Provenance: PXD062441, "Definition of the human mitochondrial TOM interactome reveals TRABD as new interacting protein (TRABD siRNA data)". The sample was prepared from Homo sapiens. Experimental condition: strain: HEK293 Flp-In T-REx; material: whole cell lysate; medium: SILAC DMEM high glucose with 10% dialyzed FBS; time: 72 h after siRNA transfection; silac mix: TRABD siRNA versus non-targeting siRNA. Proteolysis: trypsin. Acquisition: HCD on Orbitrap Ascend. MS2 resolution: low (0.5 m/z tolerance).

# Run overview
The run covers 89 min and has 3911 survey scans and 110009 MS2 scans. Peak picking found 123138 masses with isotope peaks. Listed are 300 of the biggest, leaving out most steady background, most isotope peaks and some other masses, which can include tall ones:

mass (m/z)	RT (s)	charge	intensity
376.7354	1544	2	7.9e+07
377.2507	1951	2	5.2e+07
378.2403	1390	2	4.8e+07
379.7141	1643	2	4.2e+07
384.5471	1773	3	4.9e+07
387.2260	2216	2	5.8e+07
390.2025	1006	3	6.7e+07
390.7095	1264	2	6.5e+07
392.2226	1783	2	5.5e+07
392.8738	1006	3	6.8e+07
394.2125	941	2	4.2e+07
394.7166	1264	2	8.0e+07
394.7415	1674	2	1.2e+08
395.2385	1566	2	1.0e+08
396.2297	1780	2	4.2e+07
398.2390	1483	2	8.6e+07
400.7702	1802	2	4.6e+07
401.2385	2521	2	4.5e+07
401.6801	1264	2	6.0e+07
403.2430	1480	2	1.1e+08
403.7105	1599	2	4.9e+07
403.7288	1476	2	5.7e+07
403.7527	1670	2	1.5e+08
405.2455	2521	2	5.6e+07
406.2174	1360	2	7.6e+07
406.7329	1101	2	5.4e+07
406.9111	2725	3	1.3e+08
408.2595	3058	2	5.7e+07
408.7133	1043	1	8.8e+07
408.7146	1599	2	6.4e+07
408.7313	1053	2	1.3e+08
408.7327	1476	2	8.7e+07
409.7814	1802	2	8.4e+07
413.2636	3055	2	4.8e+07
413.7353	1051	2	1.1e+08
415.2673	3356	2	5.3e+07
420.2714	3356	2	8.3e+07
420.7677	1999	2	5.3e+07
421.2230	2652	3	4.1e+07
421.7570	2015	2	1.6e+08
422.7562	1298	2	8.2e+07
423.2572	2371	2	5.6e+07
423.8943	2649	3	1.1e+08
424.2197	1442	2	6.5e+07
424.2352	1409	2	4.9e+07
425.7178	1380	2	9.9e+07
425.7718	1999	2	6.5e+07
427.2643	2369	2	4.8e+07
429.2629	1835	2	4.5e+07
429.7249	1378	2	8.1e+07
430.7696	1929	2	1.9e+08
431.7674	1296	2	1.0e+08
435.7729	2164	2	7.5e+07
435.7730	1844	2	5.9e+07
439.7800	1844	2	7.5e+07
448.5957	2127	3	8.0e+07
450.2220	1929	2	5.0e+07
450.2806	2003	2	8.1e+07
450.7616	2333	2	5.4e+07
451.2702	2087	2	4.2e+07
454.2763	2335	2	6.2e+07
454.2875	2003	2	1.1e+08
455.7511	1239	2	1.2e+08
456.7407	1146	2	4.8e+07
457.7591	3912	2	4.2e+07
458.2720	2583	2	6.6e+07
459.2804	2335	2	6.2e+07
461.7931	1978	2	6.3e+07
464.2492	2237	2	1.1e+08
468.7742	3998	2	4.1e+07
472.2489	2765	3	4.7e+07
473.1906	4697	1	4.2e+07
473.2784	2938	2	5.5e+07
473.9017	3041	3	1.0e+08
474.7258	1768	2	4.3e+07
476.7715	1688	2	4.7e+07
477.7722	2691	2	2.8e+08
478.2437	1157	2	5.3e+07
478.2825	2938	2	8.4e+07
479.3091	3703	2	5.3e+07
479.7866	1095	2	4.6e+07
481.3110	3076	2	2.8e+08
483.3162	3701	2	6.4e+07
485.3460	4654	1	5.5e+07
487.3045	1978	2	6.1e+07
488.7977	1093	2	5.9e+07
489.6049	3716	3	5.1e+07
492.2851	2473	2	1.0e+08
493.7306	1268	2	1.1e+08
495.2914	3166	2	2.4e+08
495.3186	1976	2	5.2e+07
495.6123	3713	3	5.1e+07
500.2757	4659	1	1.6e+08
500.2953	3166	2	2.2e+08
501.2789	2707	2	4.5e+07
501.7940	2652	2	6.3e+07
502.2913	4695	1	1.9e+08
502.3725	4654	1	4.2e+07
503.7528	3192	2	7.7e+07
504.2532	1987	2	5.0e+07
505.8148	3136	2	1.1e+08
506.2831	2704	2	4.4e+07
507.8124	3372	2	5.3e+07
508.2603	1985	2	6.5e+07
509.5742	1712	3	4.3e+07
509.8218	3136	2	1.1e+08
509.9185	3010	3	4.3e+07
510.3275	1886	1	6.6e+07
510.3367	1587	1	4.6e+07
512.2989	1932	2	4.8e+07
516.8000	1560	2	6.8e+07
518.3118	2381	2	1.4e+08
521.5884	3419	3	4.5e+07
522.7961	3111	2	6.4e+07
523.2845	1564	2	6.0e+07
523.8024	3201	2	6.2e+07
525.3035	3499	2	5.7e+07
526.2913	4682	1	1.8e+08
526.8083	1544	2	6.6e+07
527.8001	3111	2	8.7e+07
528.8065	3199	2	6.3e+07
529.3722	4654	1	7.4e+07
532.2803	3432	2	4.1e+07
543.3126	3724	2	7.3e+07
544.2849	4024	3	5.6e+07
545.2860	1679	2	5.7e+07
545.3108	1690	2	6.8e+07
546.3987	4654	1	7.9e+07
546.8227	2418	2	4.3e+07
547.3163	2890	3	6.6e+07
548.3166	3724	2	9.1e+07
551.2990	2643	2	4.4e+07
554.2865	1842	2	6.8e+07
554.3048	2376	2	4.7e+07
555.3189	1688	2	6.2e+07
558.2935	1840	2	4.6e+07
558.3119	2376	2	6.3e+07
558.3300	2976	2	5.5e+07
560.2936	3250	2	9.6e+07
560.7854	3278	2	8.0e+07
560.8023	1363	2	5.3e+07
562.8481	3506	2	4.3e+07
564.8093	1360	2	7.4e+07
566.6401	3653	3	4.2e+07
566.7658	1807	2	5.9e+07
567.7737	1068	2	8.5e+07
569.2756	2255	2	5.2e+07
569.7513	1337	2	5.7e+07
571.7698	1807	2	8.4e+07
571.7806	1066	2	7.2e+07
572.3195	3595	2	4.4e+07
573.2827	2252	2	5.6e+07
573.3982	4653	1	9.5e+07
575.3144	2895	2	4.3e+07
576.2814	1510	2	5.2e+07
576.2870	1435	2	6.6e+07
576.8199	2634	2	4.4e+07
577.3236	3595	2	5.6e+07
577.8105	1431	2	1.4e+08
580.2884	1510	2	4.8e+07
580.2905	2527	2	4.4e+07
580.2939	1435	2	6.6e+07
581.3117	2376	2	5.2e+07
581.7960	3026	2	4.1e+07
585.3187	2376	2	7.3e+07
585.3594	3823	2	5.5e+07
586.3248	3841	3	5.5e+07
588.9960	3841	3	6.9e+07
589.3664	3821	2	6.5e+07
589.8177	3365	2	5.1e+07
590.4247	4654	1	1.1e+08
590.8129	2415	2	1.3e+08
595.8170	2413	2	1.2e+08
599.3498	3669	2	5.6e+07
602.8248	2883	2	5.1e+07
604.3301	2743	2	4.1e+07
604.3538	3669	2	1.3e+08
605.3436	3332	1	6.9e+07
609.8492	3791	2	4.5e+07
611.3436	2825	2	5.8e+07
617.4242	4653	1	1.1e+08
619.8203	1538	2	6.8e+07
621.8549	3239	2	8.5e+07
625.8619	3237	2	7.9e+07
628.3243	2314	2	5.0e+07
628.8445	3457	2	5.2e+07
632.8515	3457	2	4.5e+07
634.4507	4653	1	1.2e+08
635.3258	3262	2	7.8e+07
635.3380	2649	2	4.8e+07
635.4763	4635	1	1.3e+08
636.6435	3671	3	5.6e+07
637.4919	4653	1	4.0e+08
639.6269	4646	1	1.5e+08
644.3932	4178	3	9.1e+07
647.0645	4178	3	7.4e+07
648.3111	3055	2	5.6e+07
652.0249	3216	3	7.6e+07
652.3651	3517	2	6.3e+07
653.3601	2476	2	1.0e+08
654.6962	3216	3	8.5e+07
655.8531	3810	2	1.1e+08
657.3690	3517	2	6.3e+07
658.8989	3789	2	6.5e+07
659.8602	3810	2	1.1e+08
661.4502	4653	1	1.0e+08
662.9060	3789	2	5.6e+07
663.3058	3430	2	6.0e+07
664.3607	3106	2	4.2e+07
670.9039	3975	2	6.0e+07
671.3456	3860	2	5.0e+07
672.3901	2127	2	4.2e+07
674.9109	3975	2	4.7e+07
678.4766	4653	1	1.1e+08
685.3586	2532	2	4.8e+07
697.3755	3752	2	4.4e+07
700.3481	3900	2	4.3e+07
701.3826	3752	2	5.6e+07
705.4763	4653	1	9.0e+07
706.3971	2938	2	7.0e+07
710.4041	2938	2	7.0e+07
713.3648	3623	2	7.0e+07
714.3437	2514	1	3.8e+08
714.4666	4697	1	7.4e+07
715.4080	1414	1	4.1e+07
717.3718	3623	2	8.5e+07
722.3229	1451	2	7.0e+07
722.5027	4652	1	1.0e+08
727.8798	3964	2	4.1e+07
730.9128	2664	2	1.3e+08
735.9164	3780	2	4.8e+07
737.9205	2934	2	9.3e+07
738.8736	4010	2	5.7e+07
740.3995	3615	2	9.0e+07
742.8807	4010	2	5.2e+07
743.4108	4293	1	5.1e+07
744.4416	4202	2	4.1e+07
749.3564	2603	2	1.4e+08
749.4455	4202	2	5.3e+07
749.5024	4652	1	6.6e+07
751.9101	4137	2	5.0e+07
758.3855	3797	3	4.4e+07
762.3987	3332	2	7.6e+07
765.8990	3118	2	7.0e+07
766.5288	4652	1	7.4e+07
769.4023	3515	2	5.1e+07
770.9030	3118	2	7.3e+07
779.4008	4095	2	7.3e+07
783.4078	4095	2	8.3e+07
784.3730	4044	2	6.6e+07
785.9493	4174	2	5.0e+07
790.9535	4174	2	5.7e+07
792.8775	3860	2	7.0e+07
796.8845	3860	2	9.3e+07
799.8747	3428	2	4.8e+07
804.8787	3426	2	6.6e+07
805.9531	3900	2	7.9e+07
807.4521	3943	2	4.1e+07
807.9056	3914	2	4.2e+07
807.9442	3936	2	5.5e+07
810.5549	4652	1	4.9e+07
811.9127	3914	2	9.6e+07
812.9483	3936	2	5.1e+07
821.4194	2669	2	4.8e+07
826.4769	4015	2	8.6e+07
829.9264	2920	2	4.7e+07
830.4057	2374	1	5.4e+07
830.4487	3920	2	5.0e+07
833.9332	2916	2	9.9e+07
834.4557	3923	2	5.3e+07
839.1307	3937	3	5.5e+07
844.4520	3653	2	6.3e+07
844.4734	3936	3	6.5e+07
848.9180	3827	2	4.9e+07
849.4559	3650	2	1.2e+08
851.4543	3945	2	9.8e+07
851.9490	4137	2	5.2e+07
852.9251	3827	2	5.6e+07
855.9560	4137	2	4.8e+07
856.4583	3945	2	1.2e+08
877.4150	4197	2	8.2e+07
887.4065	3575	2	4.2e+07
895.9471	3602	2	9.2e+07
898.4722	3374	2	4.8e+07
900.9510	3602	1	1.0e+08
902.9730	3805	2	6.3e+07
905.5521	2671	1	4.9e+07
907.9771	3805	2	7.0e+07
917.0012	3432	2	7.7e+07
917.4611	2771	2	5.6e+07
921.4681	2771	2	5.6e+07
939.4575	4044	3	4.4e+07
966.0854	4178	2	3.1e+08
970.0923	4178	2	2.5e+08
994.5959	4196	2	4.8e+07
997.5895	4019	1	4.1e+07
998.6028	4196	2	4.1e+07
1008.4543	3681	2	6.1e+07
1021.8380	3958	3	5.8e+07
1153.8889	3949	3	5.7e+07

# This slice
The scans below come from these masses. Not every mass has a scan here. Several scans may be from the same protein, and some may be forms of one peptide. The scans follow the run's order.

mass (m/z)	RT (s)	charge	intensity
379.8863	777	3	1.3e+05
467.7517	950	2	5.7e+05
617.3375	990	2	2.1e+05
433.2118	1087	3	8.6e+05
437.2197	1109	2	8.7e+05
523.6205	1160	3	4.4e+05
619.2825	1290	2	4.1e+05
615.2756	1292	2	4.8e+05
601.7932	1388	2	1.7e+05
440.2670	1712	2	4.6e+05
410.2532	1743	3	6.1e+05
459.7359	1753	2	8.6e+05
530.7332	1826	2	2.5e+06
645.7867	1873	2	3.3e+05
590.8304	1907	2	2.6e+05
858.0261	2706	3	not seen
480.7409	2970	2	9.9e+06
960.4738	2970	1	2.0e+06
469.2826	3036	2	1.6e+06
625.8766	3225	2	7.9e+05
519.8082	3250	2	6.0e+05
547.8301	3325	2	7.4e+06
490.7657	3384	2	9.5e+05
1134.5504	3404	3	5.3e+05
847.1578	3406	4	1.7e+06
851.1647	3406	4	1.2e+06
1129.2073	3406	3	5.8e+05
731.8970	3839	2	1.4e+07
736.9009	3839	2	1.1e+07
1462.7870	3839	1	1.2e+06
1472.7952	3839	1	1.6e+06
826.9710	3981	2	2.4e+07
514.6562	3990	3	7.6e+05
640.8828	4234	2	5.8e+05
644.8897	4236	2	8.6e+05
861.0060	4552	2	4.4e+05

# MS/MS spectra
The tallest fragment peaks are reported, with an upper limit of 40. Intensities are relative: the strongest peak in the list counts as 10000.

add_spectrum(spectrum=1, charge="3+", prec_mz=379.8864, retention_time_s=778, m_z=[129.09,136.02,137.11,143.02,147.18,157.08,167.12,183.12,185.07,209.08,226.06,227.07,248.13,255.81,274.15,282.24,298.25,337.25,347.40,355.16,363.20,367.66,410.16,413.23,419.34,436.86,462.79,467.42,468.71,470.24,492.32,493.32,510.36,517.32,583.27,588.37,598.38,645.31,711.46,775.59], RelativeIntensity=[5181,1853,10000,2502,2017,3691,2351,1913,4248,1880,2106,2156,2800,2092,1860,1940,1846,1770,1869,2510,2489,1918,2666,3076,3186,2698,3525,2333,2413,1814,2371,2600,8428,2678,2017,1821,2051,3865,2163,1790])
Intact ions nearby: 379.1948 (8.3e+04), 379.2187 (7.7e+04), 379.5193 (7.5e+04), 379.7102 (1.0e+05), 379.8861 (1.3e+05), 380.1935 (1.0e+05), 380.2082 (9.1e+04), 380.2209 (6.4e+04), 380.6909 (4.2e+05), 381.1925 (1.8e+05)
Candidate sequences:
  K(+8)EPEK(+8)PIDR(+10)	0.99
Protein: Histone deacetylase complex subunit SAP18 (SAP18, O00422)
Peak annotations: y4 = 510.36, y1 = 185.07, y3 = 413.23, b2-H2O = 248.13, y7++ = 436.86, b3 or b6++ = 363.20, y1-H2O = 167.12, y4++ = 255.81

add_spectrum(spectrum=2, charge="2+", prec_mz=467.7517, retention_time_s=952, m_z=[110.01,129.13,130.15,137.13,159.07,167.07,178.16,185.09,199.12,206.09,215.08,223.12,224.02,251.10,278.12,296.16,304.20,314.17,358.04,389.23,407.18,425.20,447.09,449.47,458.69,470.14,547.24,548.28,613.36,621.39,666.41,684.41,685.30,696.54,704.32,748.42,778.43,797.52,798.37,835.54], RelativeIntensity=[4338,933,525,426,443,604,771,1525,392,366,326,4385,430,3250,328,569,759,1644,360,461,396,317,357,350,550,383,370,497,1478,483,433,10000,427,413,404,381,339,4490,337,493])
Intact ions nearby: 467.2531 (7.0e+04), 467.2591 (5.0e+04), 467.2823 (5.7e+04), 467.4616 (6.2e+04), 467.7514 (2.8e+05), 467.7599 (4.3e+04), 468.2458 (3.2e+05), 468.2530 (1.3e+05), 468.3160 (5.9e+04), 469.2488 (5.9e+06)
Candidate sequences:
  HLAAVEER(+10)	0.99
Protein: SWI/SNF complex subunit SMARCC2 (SMARCC2, Q8TAQ2) (or a close relative)
Peak annotations: y6 = 684.41, y7 = 797.52, a2 = 223.12, b2 = 251.10, y2 = 314.17, y1 = 185.09, y5 = 613.36, b3-H2O = 304.20, y1-H2O = 167.07, y2-H2O = 296.16, b6 = 621.39, y6-H2O = 666.41, y6 iso1 = 685.30, y7 iso1 = 798.37, y3-H2O = 425.20

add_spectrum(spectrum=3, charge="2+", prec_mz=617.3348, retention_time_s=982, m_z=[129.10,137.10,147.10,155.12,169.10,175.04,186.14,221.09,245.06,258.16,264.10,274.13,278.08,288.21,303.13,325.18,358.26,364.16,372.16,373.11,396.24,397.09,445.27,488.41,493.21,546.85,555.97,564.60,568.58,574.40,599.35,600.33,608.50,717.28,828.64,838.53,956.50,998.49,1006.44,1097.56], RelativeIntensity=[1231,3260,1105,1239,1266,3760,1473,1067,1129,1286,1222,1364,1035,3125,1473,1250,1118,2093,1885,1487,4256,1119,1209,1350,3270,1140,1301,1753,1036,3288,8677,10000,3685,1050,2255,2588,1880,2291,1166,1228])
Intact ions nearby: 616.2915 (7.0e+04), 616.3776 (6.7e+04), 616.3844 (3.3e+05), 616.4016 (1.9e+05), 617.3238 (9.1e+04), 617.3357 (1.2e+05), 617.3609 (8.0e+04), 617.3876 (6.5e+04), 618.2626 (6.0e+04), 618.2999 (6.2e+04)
Candidate sequences:
  K(+8)VTGEVTDPSGK(+8)	0.70
Protein: Oxysterol-binding protein 1 (OSBP, P22059), if the peptide is right
Peak annotations: y4 = 396.24, prec-H2O++ = 608.50, y1-H2O = 137.10, b8 = 838.53, y10 = 998.49, y1 = 155.12, y11 = 1097.56, y4 iso1 = 397.09

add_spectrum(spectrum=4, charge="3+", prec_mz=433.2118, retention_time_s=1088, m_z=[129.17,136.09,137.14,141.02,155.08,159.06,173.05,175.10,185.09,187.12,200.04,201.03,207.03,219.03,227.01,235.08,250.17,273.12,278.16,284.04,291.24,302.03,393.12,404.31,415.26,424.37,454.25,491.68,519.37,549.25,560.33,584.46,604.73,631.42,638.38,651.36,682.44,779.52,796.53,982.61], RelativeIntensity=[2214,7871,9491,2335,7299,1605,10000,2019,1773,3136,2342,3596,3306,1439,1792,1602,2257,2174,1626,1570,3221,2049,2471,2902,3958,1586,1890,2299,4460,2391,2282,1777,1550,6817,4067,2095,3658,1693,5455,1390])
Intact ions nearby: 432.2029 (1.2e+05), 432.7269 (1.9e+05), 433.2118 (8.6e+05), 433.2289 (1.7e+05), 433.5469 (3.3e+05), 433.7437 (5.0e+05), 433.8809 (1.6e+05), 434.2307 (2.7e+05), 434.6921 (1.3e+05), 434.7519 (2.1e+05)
Candidate sequences:
  AEDGENYDIK(+8)K(+8)	0.99
Protein: Tubulin-specific chaperone A (TBCA, O75347)
Peak annotations: a2 = 173.05, y1-H2O = 137.14, imm(Y) = 136.09, y1 = 155.08, y6 = 796.53, y4 = 519.37, y5 = 682.44, b2 = 201.03, y2 = 291.24, b4++ = 187.12, y3 = 404.31, y9++ = 549.25, y8++ = 491.68, y7-H2O++ = 454.25, y8 = 982.61

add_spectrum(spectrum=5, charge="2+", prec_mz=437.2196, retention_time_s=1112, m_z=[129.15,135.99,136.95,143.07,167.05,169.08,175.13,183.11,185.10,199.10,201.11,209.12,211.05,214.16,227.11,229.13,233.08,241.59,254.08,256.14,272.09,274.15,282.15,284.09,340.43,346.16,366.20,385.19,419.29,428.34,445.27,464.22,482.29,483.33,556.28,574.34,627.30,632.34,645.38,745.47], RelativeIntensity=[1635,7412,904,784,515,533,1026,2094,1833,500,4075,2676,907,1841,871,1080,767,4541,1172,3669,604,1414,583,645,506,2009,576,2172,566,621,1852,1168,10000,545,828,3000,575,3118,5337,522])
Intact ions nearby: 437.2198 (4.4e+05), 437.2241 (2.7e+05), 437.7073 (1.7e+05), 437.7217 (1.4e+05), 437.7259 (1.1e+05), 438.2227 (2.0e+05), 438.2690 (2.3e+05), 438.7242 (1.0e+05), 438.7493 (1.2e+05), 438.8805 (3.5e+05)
Candidate sequences:
  EVYPEAR(+10)	0.99
Protein: Histone deacetylase complex subunit SAP18 (SAP18, O00422)
Peak annotations: y4 = 482.29, imm(Y) = 135.99, y5 = 645.38, y4++ = 241.59, a2 = 201.11, y2 = 256.14, y3 = 385.19, y1 = 185.10, y4-H2O = 464.22, b2 = 229.13, b2-H2O = 211.05, prec-H2O++ = 428.34, y5-H2O = 627.30, y4 iso1 = 483.33, y1-H2O = 167.05

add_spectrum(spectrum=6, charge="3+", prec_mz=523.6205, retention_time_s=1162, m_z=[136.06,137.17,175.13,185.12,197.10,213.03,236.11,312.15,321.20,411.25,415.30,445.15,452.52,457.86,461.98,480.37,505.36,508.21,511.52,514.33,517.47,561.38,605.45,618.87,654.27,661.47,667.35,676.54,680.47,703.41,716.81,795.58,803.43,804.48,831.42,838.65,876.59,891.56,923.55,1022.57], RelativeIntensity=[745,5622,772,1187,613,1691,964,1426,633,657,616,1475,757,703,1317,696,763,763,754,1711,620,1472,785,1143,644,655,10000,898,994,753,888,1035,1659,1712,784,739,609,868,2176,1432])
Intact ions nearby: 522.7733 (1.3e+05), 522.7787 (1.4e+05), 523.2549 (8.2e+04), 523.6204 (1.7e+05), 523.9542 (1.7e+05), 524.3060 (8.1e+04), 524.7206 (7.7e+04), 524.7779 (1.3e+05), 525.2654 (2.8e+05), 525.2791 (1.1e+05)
Candidate sequences:
  VK(+8)PDVVQDK(+8)ETER(+10)	0.99
Protein: RRP15-like protein (RRP15, Q9Y3B9)
Peak annotations: y11++ = 667.35, y7 = 923.55, y9++ = 561.38, y8 = 1022.57, y1 = 185.12, y10++ = 618.87, y6 = 795.58, y5 = 680.47, b2 = 236.11, y3 = 415.30

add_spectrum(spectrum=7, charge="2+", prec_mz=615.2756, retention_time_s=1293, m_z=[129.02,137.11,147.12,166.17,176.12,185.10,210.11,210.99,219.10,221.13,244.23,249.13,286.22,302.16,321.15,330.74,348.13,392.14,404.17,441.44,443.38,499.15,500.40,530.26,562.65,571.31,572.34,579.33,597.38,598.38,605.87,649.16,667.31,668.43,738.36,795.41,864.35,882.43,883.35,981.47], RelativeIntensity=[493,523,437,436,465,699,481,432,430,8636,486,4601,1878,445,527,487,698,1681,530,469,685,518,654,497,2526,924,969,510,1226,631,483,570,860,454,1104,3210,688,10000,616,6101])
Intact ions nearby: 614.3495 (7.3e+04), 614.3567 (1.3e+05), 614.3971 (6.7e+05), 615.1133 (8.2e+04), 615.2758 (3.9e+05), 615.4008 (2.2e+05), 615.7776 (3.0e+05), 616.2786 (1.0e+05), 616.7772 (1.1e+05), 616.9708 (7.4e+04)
Candidate sequences:
  TFVSGAC(cam)DASSK	0.99
Protein: Guanine nucleotide-binding protein subunit beta-4 (GNB4, Q9HAV0)
Peak annotations: y9 = 882.43, a2 = 221.13, y10 = 981.47, b2 = 249.13, y8 = 795.41, y4 = 392.14, y7 = 738.36, y6 = 667.31, b3 = 348.13, y9-H2O = 864.35, y9 iso1 = 883.35, y3 = 321.15, y6 iso1 = 668.43, y1 = 147.12

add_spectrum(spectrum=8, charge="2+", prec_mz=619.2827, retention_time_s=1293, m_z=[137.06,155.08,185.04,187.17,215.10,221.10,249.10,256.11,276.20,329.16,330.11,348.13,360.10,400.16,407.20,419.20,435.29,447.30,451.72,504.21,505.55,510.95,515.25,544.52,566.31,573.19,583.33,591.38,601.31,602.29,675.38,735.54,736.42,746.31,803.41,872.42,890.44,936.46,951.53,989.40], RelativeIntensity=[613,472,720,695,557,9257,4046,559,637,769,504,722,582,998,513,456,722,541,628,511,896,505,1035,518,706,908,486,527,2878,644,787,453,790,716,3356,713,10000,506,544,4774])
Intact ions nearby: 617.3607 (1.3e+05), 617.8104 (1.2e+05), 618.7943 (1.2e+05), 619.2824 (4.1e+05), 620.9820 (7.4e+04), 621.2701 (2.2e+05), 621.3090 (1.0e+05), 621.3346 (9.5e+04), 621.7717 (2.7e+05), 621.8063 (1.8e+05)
Relative to scan 7, this peptide measures about 8.01 Da heavier. Recurring here: that scan's b2 and b3. Shifted by that mass: scan 7's y1 to 155.08, y3 to 329.16, y4 to 400.16, y6 to 675.38, y7 to 746.31.
Candidate sequences:
  TFVSGAC(cam)DASSK(+8)	0.99
Protein: Guanine nucleotide-binding protein subunit beta-4 (GNB4, Q9HAV0)
Peak annotations: y9 = 890.44, a2 = 221.10, y10 = 989.40, b2 = 249.10, y8 = 803.41, y5 = 515.25, y4 = 400.16, y6 = 675.38, y3 = 329.16, b3 = 348.13, b4 = 435.29, y7 = 746.31, y9-H2O = 872.42, y1-H2O = 137.06, a4 = 407.20, y1 = 155.08

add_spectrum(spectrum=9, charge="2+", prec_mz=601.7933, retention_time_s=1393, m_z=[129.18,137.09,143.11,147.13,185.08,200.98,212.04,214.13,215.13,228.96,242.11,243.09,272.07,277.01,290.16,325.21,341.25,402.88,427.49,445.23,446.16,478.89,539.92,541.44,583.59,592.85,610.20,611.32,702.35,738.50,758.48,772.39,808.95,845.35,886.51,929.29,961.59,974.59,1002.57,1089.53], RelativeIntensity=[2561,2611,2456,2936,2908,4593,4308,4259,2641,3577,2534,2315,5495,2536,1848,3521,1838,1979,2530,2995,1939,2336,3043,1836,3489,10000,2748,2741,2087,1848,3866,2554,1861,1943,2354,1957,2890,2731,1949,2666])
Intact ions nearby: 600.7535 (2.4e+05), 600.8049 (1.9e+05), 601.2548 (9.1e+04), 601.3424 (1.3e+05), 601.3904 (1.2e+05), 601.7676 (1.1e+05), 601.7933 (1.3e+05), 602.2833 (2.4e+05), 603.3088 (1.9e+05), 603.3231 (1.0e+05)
Candidate sequences:
  R(+10)YDFQNPSR(+10)	0.98
Protein: SWI/SNF complex subunit SMARCC2 (SMARCC2, Q8TAQ2)
Peak annotations: prec-H2O++ = 592.85, y2 = 272.07, y6 = 758.48, b3 = 445.23, y1 = 185.08, y4++ = 242.11, b5-H2O = 702.35

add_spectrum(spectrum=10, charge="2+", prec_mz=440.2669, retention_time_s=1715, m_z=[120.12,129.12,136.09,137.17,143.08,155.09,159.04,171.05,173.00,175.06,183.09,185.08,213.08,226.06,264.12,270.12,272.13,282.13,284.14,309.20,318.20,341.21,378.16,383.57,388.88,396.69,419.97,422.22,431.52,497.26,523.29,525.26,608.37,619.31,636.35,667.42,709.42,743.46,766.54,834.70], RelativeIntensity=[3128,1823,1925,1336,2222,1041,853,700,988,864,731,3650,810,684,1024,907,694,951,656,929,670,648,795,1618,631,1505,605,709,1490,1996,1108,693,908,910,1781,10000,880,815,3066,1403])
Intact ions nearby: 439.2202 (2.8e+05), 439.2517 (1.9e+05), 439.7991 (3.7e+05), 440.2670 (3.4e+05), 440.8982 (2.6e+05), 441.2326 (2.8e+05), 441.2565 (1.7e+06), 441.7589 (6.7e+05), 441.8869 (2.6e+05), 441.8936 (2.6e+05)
Candidate sequences:
  LVGISQPR(+10)	0.99
Protein: Tastin (TROAP, Q12815)
Peak annotations: y6 = 667.42, y1 or a2 = 185.08, y7 = 766.54, y4 = 497.26, prec-H2O++ = 431.52, y2-H2O = 264.12, y2 = 282.13, b3 = 270.12, b2 = 213.08

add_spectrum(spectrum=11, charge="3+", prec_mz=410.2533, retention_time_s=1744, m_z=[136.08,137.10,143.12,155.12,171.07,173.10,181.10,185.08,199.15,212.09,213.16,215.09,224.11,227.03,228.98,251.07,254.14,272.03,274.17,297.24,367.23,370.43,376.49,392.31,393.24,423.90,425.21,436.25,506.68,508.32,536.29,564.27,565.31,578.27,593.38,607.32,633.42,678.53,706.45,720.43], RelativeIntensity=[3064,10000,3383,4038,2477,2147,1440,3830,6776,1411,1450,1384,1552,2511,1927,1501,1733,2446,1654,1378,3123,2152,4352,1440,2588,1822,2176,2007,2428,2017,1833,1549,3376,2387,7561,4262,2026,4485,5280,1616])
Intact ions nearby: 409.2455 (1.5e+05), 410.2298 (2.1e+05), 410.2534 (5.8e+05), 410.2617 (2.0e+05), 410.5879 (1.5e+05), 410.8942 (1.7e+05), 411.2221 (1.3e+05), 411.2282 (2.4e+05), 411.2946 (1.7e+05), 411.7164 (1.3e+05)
Candidate sequences:
  TPESK(+8)PTILVK(+8)	0.99
Protein: RRP15-like protein (RRP15, Q9Y3B9)
Peak annotations: y1-H2O = 137.10, b2 = 199.15, y6 = 678.53, y1 = 155.12, y3 = 367.23, a2 = 171.07, y2 = 254.14, y10++ = 564.27, b2-H2O = 181.10

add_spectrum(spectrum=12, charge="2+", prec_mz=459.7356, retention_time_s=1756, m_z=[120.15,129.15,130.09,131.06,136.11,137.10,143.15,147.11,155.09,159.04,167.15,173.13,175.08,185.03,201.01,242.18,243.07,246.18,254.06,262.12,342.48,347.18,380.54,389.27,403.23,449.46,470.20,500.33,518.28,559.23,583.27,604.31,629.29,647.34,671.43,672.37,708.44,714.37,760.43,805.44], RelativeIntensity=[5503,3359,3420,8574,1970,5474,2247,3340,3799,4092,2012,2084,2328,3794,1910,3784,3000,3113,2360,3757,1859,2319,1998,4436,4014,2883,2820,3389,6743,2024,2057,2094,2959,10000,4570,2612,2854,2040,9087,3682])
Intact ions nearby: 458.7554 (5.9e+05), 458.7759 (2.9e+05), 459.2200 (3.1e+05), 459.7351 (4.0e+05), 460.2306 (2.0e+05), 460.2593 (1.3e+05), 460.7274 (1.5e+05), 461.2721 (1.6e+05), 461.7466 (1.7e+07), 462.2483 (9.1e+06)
Candidate sequences:
  SALEEFSK(+8)	0.99
Protein: SWI/SNF complex subunit SMARCC2 (SMARCC2, Q8TAQ2)
Peak annotations: y5 = 647.34, y6 = 760.43, a2 = 131.06, y4 = 518.28, imm(F) = 120.15, y1-H2O = 137.10, y3 = 389.27, b2 = 159.04, y1 = 155.09, y2 = 242.18, y5-H2O = 629.29, b3-H2O = 254.06

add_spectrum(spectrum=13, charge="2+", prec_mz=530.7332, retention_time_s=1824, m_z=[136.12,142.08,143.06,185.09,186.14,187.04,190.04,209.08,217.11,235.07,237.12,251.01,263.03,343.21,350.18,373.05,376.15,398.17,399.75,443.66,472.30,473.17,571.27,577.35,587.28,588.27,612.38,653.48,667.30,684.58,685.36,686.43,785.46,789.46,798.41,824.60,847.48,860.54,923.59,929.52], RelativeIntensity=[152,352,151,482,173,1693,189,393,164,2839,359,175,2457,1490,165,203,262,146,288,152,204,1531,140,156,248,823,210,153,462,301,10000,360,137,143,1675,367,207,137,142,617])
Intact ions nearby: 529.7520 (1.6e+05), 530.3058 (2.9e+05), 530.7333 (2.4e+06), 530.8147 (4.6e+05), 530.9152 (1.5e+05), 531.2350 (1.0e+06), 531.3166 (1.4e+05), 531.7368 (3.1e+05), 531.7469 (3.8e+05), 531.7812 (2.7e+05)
Candidate sequences:
  MMIPDC(cam)QR(+10)	0.99
Protein: Tubulin-specific chaperone A (TBCA, O75347)
Peak annotations: y5 = 685.36, a2 = 235.07, b2 = 263.03, y6 = 798.41, y3 = 473.17, y5++ = 343.21, y4 or b5 = 588.27, y7 = 929.52, y1 = 185.09, y5-H2O = 667.30, y5 iso1 = 686.43, y6++ = 399.75, b3 = 376.15

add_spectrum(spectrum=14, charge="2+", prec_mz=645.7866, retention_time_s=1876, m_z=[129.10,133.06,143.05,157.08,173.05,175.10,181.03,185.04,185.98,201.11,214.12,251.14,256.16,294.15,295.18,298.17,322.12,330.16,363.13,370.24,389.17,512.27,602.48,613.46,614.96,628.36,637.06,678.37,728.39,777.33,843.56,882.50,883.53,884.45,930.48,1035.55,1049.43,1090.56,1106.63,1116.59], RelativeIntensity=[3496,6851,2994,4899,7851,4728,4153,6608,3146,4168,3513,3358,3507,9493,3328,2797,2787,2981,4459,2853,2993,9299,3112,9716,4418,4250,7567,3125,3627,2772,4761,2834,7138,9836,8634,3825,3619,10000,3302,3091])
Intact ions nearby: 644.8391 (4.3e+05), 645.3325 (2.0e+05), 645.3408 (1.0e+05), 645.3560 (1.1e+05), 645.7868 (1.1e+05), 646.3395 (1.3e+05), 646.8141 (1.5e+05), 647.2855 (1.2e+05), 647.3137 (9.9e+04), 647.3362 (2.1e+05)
Candidate sequences:
  SLC(cam)SDDTPMVR(+10)	0.99
Protein: Serine/threonine-protein phosphatase 2A 65 kDa regulatory subunit A beta isoform (PPP2R1B, P30154)
Peak annotations: y9 = 1090.56, y5 = 613.46, y4 = 512.27, y8 = 930.48, a2 = 173.05, prec-H2O++ = 637.06, y1 = 185.04, y7 = 843.56, b2 = 201.11, y6 = 728.39, b10 = 1106.63, b6 = 678.37, y10++ = 602.48, y5-H2O++ = 298.17

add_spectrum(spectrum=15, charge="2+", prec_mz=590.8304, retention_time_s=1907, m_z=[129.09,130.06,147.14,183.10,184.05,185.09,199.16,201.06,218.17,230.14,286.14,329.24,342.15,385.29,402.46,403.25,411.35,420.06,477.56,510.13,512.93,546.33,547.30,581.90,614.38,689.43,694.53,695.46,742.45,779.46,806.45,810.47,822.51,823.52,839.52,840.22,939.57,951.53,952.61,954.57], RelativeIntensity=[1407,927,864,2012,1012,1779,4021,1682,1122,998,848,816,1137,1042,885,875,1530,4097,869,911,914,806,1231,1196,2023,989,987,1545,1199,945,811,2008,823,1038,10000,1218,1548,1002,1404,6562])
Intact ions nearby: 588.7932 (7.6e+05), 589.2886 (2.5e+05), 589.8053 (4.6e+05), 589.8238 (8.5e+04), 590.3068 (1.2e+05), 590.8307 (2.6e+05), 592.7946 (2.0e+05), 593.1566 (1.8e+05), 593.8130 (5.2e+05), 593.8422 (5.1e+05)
Candidate sequences:
  LIDPQTQVTR(+10)	0.99
Protein: DCC-interacting protein 13-alpha (APPL1, Q9UKG1)
Peak annotations: y7 = 839.52, y8 = 954.57, y7++ = 420.06, a2 = 199.16, y5 = 614.38, y1 = 185.09, a4 or y7-H2O++ = 411.35, y6 = 742.45, prec-H2O++ = 581.90, b3 = 342.15, y3 = 385.29, b7-NH3 = 779.46, y2 = 286.14, y7-NH3 = 822.51

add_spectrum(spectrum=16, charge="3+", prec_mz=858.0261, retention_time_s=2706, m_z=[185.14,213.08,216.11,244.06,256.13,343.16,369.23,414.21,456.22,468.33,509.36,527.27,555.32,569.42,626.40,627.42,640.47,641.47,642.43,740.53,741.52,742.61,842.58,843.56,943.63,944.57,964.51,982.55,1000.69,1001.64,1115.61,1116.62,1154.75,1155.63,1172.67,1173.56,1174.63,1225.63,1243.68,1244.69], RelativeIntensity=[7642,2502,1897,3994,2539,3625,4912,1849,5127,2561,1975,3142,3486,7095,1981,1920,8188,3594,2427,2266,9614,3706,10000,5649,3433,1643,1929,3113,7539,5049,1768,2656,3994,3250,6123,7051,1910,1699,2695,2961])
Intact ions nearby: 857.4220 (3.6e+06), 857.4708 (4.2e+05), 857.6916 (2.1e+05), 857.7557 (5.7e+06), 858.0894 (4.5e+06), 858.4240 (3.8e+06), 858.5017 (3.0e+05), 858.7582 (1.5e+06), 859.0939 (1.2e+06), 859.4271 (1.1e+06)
Candidate sequences: unidentified

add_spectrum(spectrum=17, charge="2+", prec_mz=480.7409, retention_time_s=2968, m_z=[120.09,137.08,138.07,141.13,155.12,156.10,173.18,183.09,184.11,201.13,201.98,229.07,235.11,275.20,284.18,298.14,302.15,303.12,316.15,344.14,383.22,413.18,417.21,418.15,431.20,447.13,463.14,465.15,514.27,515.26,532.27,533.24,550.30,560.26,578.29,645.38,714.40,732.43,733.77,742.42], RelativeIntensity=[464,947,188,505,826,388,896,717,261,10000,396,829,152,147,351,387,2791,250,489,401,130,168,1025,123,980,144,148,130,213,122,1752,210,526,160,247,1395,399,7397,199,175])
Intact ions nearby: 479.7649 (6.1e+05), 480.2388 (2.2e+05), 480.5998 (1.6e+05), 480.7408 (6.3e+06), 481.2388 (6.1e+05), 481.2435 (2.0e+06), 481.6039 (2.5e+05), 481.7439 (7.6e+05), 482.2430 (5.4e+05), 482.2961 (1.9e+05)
Candidate sequences:
  DLSLDDFK(+8)	0.99
Protein: Thioredoxin-dependent peroxide reductase, mitochondrial (PRDX3, P30048)
Peak annotations: a2 = 201.13, y6 = 732.43, y2 = 302.15, y4 = 532.27, y5 = 645.38, y3 = 417.21, y1-H2O = 137.08, b2 = 229.07, y1 = 155.12, b3 = 316.15, imm(F) = 120.09, y6-H2O = 714.40, b3-H2O = 298.14, y2-H2O = 284.18, y4-H2O = 514.27, y4 iso1 = 533.24, y3 iso1 = 418.15

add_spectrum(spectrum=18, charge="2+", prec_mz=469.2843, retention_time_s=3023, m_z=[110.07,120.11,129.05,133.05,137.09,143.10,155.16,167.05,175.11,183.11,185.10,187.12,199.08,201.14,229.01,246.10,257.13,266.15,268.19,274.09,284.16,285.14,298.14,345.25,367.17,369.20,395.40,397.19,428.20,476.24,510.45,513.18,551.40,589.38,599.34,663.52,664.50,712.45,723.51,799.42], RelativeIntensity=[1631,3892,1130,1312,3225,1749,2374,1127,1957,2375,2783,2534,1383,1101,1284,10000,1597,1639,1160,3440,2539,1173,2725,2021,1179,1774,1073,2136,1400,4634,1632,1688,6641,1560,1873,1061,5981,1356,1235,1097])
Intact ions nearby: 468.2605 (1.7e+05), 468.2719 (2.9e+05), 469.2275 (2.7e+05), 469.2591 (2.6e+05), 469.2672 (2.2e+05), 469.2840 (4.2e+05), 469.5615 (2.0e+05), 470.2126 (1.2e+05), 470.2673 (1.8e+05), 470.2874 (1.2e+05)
Candidate sequences:
  C(cam)IIPSVIK(+8)	0.99
Protein: Actin-related protein 10 (ACTR10, Q9NZ32)
Peak annotations: a2 = 246.10, y5 = 551.40, y6 = 664.50, b2 = 274.09, y1-H2O = 137.09, y1 = 155.16, b3-H2O = 369.20, a1 = 133.05, y3 = 367.17, y2 = 268.19

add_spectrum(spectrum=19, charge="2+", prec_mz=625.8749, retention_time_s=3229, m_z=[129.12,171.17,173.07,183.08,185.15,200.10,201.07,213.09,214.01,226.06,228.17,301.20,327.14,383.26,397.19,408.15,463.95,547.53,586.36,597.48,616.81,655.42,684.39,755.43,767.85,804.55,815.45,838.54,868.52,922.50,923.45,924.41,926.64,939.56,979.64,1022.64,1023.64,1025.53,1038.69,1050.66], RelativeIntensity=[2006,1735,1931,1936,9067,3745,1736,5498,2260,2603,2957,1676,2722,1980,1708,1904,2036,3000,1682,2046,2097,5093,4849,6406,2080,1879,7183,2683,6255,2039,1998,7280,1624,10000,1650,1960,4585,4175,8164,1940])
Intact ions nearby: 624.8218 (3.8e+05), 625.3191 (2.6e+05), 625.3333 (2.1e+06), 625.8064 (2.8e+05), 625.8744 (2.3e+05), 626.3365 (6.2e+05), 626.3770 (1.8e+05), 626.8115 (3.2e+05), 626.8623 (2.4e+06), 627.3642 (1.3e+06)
Candidate sequences:
  VLVALASEELAK(+8)	0.99
Protein: Isoform 2 of Extended synaptotagmin-2 (ESYT2, A0FGR8-2) (or a close relative)
Peak annotations: y9 = 939.56, a2 = 185.15, y10 = 1038.69, y7 = 755.43, y8 = 868.52, b2 = 213.09, y6 = 684.39, b10 = 1025.53, y2 = 226.06, prec-H2O++ = 616.81, y5 = 597.48, y9-NH3 = 922.50, b4 = 383.26

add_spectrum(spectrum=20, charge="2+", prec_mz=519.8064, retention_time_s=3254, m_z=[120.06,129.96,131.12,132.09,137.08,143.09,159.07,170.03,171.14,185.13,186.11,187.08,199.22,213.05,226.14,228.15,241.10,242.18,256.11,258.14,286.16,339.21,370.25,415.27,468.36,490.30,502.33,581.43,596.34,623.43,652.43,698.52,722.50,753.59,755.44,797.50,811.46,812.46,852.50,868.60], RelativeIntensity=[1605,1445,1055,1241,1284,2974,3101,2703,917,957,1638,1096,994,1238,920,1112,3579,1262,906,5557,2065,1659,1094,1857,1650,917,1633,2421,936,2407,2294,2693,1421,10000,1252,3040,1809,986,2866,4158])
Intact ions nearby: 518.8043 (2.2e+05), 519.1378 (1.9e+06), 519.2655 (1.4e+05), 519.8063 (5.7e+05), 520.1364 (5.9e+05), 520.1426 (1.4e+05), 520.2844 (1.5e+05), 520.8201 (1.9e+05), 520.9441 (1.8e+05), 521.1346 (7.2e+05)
Candidate sequences:
  WVTALELAK(+8)	0.99
Protein: Oxysterol-binding protein 1 (OSBP, P22059)
Peak annotations: y7 = 753.59, a2 = 258.14, y8 = 852.50, y5 = 581.43, y6 = 652.43, b2 = 286.16, y3 = 339.21, y4 = 468.36, y1-H2O = 137.08, y2 = 226.14

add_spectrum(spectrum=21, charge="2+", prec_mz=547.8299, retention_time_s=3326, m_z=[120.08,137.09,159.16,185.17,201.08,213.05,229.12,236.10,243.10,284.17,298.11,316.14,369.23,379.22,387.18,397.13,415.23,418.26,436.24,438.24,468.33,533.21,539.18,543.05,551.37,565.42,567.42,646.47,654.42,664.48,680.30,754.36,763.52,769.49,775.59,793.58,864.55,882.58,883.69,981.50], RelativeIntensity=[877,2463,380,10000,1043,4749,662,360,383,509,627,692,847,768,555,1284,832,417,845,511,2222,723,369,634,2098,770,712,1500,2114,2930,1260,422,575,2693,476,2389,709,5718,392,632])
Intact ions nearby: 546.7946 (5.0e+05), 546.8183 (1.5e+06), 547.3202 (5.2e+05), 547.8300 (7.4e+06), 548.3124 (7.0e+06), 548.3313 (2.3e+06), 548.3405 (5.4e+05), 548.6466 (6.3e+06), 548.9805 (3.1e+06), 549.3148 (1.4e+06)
Candidate sequences:
  LVLDSVK(+8)LEA	0.99
Protein: Tubulin-specific chaperone A (TBCA, O75347)
Peak annotations: a2 = 185.17, y8 = 882.58, b2 = 213.05, y7 = 769.49, y4 = 468.33, y6 = 654.42, y2-H2O = 201.08, y5 = 567.42, y8-H2O = 864.55, y9 = 981.50, b7 = 763.52, y5++ = 284.17, y8 iso1 = 883.69

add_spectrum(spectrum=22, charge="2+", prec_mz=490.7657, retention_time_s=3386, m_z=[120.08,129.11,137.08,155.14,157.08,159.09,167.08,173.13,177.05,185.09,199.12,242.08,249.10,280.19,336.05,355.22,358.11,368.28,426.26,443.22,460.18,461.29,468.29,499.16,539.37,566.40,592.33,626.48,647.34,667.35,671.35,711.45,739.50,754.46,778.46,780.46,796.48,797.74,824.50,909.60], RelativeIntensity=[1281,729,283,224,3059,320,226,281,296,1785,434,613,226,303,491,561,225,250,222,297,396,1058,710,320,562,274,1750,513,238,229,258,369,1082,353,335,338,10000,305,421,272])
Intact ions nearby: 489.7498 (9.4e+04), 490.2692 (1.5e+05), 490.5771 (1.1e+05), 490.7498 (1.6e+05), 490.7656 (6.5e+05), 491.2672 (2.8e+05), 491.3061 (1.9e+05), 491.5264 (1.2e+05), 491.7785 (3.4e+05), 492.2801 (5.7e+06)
Candidate sequences:
  ALGFMYIR(+10)	0.99
Protein: Pre-mRNA-splicing factor 38B (PRPF38B, Q5VTL8)
Peak annotations: y6 = 796.48, a2 = 157.08, y1 or b2 = 185.09, y4 = 592.33, imm(F) = 120.08, y5 = 739.50, y3 = 461.29, b3 = 242.08, y2-H2O = 280.19, y3-H2O = 443.22, y7 = 909.60

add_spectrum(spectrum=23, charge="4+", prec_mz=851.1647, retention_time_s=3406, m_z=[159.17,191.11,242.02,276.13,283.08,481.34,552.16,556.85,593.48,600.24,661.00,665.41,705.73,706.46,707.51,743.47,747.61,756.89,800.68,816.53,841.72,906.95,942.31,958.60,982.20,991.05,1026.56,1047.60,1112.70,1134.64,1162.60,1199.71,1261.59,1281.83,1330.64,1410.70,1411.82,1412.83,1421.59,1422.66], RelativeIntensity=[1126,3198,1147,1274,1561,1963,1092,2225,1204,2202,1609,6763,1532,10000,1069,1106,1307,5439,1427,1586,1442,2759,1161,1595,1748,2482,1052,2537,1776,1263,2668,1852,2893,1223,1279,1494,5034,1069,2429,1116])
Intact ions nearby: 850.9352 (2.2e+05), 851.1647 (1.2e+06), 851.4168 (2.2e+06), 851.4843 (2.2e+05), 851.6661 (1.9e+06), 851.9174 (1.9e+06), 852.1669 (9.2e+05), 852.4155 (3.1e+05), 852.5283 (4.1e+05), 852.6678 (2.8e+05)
Candidate sequences:
  AFQYVETHGEVC(cam)PANWTPDSPTIK(+8)PSPAASK(+8)	0.90
Protein: Thioredoxin-dependent peroxide reductase, mitochondrial (PRDX3, P30048)
Peak annotations: y14++ = 706.46, y7 = 665.41, y15++ = 756.89, y14 = 1411.82, a2 = 191.11, b11 = 1261.59, y17++ = 906.95, b10 = 1162.60, y19++ = 991.05, b12 = 1421.59, y11++ = 556.85, y5 = 481.34, y12 = 1199.71, y11 = 1112.70, y19-H2O++ = 982.20, y19+++ = 661.00, y21+++ = 747.61, imm(W) = 159.17, b12 iso1 = 1422.66, y14 iso1 = 1412.83

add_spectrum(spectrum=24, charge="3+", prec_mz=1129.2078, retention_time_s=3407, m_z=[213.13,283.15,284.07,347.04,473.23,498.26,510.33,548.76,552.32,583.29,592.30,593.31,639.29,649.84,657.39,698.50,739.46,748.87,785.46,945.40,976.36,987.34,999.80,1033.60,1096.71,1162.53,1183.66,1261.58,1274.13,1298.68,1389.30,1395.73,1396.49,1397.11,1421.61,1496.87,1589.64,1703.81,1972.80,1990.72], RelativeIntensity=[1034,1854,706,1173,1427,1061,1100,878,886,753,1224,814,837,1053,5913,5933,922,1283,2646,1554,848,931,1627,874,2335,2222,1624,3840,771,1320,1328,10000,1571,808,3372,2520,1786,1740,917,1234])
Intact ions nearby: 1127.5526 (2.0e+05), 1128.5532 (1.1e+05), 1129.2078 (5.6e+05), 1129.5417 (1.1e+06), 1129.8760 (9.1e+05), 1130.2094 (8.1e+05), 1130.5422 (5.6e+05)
Against scan 23, the neutral mass is about 16.03 Da lighter. The peaks in common include that scan's b10, b11 and b12. Moved by the same mass, divided by the ion's charge: that scan's y11 to 1096.71, y11++ to 548.76, y12 to 1183.66, y14 to 1395.73, y14++ to 698.50.
Candidate sequences:
  AFQYVETHGEVC(cam)PANWTPDSPTIKPSPAASK	0.99
Protein: Thioredoxin-dependent peroxide reductase, mitochondrial (PRDX3, P30048)
Peak annotations: y14 = 1395.73, y14++ = 698.50, y7 = 657.39, b11 = 1261.58, b12 = 1421.61, y8 = 785.46, y15 or b27-H2O++ = 1496.87, y11 = 1096.71, b10 = 1162.53, b14 = 1589.64, b15 = 1703.81, y12 = 1183.66, b16++ = 945.40, y5 = 473.23, y26++ = 1389.30, y13 = 1298.68, y15++ = 748.87, b5-NH3 or y12++ = 592.30, b3 = 347.04, b4 = 510.33, y13++ or y19-H2O+++ = 649.84, b17-H2O++ or b17-NH3++ = 987.34, b17-H2O = 1972.80, y11++ = 548.76, b9 = 1033.60, b8 = 976.36, y7-H2O = 639.29, y24++ = 1274.13, y12-H2O++ = 583.29

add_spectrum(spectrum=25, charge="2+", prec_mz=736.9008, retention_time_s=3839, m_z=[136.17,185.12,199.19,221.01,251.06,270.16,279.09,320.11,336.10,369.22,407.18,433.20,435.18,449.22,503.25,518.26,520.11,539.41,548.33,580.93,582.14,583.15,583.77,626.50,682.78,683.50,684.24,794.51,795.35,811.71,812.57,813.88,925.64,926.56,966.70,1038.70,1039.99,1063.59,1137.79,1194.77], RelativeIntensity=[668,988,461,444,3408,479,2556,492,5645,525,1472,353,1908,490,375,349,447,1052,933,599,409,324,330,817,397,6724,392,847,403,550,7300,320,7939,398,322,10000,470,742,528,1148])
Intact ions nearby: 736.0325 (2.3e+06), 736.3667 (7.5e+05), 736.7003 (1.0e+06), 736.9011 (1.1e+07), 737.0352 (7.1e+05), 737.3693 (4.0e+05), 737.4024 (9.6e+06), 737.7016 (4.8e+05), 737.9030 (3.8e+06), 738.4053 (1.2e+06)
Candidate sequences:
  DYGVLLEGSGLALR(+10)	0.99
Protein: Thioredoxin-dependent peroxide reductase, mitochondrial (PRDX3, P30048)
Peak annotations: y10 = 1038.70, y9 = 925.64, y8 = 812.57, y7 = 683.50, b3 = 336.10, a2 = 251.06, b2 = 279.09, b4 = 435.18, a4 or y8++ = 407.18, y12 = 1194.77, y5 = 539.41, y1 = 185.12, b5 = 548.33, y8-H2O = 794.51, y6 = 626.50, imm(Y) = 136.17, y11 = 1137.79, y3 = 369.22, y8-H2O iso1 = 795.35, y9 iso1 = 926.56

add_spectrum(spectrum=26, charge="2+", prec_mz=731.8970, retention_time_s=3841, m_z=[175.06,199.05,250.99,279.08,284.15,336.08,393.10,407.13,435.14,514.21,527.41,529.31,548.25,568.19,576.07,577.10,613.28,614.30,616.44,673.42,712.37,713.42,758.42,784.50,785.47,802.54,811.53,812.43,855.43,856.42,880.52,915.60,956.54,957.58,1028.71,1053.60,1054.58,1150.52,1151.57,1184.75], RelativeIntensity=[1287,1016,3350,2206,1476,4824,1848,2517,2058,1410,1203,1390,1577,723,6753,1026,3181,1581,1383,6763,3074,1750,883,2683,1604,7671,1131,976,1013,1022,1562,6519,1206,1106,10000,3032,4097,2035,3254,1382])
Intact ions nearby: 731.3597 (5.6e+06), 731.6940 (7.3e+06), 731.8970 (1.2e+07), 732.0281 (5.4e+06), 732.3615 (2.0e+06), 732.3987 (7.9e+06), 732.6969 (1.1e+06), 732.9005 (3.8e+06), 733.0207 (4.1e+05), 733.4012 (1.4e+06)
Against scan 25, this peptide measures about 10.01 Da lighter. The peaks in common include scan 25's b2, b3, b4 and b5. Moved by the same mass: scan 25's y1 to 175.06, y5 to 529.31, y6 to 616.44, y7 to 673.42, y8 to 802.54.
Candidate sequences:
  DYGVLLEGSGLALR	0.99
Protein: Thioredoxin-dependent peroxide reductase, mitochondrial (PRDX3, P30048)
Peak annotations: y10 = 1028.71, y8 = 802.54, y7 = 673.42, y9 = 915.60, b3 = 336.08, a2 = 250.99, y8-H2O = 784.50, a4 = 407.13, b2 = 279.08, b4 = 435.14, b5 = 548.25, y5 = 529.31, y6 = 616.44, y12 = 1184.75, y1 = 175.06

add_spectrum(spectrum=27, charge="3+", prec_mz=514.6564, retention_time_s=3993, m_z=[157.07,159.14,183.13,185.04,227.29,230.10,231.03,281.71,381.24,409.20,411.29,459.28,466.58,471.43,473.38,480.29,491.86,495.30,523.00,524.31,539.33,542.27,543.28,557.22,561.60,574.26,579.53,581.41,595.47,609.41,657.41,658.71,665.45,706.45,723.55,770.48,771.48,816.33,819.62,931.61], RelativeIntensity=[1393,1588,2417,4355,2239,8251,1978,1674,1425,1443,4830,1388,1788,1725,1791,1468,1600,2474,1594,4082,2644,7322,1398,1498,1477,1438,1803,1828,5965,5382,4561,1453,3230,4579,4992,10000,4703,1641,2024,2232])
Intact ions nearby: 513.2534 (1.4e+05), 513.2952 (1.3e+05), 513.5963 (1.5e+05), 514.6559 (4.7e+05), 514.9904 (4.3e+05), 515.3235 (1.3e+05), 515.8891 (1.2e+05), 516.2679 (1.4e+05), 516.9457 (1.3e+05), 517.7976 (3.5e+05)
Candidate sequences:
  K(+8)LMVEPLQAILIR(+10)	0.99
Protein: Cullin-2 (CUL2, Q13617)
Peak annotations: y5 = 595.47, b5 = 609.41, y6 = 723.55, y3 = 411.29, b6 = 706.45, y1 = 185.04, y4 = 524.31, b7 or y7-NH3 = 819.62, y10++ or a5 = 581.41, y9-H2O++ = 523.00, b4 = 480.29, b3 = 381.24

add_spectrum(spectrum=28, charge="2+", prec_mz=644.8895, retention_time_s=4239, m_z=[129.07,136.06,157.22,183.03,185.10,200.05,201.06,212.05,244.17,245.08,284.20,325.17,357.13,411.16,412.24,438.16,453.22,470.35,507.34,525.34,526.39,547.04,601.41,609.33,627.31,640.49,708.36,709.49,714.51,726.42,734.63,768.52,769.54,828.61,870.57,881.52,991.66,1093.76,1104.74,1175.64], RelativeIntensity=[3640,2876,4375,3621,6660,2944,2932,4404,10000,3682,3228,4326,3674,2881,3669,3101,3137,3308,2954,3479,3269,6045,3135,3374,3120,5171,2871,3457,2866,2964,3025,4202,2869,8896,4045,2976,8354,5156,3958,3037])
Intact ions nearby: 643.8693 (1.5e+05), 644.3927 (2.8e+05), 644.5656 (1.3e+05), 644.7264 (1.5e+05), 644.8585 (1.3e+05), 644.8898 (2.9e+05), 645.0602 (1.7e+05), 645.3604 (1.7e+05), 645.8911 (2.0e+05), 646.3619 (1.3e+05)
Candidate sequences:
  LALYNLLAYVK(+8)	0.99
Protein: Interferon-induced protein with tetratricopeptide repeats 5 (IFIT5, Q13325)
Peak annotations: y7 = 828.61, y8 = 991.66, b2 = 185.10, a2 = 157.22, y9 = 1104.74, y4-H2O = 470.35, y5 = 601.41, y10 = 1175.64, imm(Y) = 136.06, y6 = 714.51

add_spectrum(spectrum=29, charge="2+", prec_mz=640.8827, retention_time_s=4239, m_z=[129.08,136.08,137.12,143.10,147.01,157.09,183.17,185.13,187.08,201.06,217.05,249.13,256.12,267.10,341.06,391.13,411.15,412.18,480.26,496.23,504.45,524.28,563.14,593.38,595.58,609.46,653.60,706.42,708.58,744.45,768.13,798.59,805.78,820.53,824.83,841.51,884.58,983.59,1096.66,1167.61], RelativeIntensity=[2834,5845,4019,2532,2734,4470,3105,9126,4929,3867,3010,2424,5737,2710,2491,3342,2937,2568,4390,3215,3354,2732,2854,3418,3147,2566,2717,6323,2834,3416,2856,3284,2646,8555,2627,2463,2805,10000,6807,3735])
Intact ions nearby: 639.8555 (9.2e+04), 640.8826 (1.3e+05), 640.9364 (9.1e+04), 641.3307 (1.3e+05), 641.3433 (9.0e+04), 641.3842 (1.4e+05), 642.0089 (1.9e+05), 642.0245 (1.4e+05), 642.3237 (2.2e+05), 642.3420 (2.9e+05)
Against scan 28, this peptide measures about 8.01 Da lighter. Shared peaks include scan 28's b2. Moved by the same mass: scan 28's y5 to 593.38, y6 to 706.42, y7 to 820.53, y8 to 983.59, y9 to 1096.66.
Candidate sequences:
  LALYNLLAYVK	0.99
Protein: Interferon-induced protein with tetratricopeptide repeats 5 (IFIT5, Q13325)
Peak annotations: y8 = 983.59, b2 = 185.13, y7 = 820.53, y9 = 1096.66, y6 = 706.42, imm(Y) = 136.08, a2 = 157.09, y4 = 480.26, y10 = 1167.61, y5 = 593.38, y7++ = 411.15, y1-H2O = 129.08, y1 = 147.01

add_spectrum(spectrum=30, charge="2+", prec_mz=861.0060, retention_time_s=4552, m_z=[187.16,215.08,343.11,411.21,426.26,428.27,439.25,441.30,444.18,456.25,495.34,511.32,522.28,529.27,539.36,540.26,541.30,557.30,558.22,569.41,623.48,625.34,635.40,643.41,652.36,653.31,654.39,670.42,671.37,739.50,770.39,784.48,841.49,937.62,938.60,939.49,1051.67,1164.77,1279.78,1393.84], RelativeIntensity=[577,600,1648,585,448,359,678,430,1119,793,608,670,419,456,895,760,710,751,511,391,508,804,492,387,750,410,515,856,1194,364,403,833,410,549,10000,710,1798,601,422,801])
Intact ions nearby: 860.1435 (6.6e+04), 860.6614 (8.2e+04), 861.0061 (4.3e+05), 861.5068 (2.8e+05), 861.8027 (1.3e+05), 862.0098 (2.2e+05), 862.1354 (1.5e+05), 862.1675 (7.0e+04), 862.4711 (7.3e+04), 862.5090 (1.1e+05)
Candidate sequences:
  ITLNDLIPAFQNLLK(+8)	0.99
Protein: Serine/threonine-protein phosphatase 2A 65 kDa regulatory subunit A beta isoform (PPP2R1B, P30154)
Peak annotations: y8 = 938.60, y9 = 1051.67, b5-H2O = 539.36, b6 = 670.42, y12 = 1393.84, b5 = 557.30, b6-H2O = 652.36, y8 iso1 = 939.49, y4 = 495.34, y10 = 1164.77, b2 = 215.08, a2 = 187.16, y5 = 623.48, a5 = 529.27, y11 = 1279.78, y7 = 841.49, y6 = 770.39

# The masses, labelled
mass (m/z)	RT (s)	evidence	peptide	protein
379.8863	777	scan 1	K(+8)EPEK(+8)PIDR(+10)	SAP18
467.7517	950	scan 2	HLAAVEER(+10)	SMARCC2 (or a close relative)
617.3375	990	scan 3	K(+8)VTGEVTDPSGK(+8) (uncertain)	OSBP, if the peptide is right
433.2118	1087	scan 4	AEDGENYDIK(+8)K(+8)	TBCA
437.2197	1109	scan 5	EVYPEAR(+10)	SAP18
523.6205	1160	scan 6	VK(+8)PDVVQDK(+8)ETER(+10)	RRP15
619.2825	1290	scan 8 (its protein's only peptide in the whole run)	TFVSGAC(cam)DASSK(+8)	GNB4 (rests on one peptide)
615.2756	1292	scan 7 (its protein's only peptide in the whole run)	TFVSGAC(cam)DASSK	GNB4 (rests on one peptide)
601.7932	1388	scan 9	R(+10)YDFQNPSR(+10)	SMARCC2
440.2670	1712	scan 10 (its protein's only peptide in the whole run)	LVGISQPR(+10)	TROAP (rests on one peptide)
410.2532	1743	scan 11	TPESK(+8)PTILVK(+8)	RRP15
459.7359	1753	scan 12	SALEEFSK(+8)	SMARCC2
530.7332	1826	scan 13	MMIPDC(cam)QR(+10)	TBCA
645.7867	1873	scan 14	SLC(cam)SDDTPMVR(+10)	PPP2R1B
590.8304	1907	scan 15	LIDPQTQVTR(+10)	APPL1
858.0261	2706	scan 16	not assigned	-
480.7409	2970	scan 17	DLSLDDFK(+8)	PRDX3
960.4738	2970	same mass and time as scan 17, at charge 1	DLSLDDFK(+8)	PRDX3
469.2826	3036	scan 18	C(cam)IIPSVIK(+8)	ACTR10
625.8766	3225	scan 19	VLVALASEELAK(+8)	ESYT2 (or a close relative)
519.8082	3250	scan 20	WVTALELAK(+8)	OSBP
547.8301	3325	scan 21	LVLDSVK(+8)LEA	TBCA
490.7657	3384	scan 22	ALGFMYIR(+10)	PRPF38B
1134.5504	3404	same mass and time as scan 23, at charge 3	AFQYVETHGEVC(cam)PANWTPDSPTIK(+8)PSPAASK(+8)	PRDX3
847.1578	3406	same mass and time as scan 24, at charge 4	AFQYVETHGEVC(cam)PANWTPDSPTIKPSPAASK	PRDX3
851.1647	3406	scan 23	AFQYVETHGEVC(cam)PANWTPDSPTIK(+8)PSPAASK(+8)	PRDX3
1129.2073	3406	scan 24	AFQYVETHGEVC(cam)PANWTPDSPTIKPSPAASK	PRDX3
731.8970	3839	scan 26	DYGVLLEGSGLALR	PRDX3
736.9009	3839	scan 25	DYGVLLEGSGLALR(+10)	PRDX3
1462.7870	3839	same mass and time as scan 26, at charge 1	DYGVLLEGSGLALR	PRDX3
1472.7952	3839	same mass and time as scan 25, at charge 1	DYGVLLEGSGLALR(+10)	PRDX3
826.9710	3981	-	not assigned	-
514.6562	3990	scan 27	K(+8)LMVEPLQAILIR(+10)	CUL2
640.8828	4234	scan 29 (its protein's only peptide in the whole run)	LALYNLLAYVK	IFIT5 (rests on one peptide)
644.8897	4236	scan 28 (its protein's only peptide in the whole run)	LALYNLLAYVK(+8)	IFIT5 (rests on one peptide)
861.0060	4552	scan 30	ITLNDLIPAFQNLLK(+8)	PPP2R1B

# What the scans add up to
- Scans 1 and 5: 2 peptides of Histone deacetylase complex subunit SAP18 (SAP18, O00422). These scans cover residues 14-22 and 75-81 of its 153 residues.
- Scans 2, 9 and 12: 3 peptides of SWI/SNF complex subunit SMARCC2 (SMARCC2, Q8TAQ2). These scans cover residues 108-116, 695-702 and 875-882 of its 1214 residues. 1 of the peptides could also come from a close relative.
- Scans 4, 13 and 21: 3 peptides of Tubulin-specific chaperone A (TBCA, O75347). These scans cover residues 42-52, 62-69 and 99-108 of its 108 residues.
- Scans 6 and 11: 2 peptides of RRP15-like protein (RRP15, Q9Y3B9). These scans cover residues 104-114 and 148-160 of its 282 residues.
- Scans 14 and 30: 2 peptides of Serine/threonine-protein phosphatase 2A 65 kDa regulatory subunit A beta isoform (PPP2R1B, P30154). These scans cover residues 184-194 and 290-304 of its 601 residues.
- Scans 17, 23, 24, 25 and 26: 3 peptides of Thioredoxin-dependent peroxide reductase, mitochondrial (PRDX3, P30048). These scans cover residues 84-91, 171-184 and 218-248 of its 256 residues.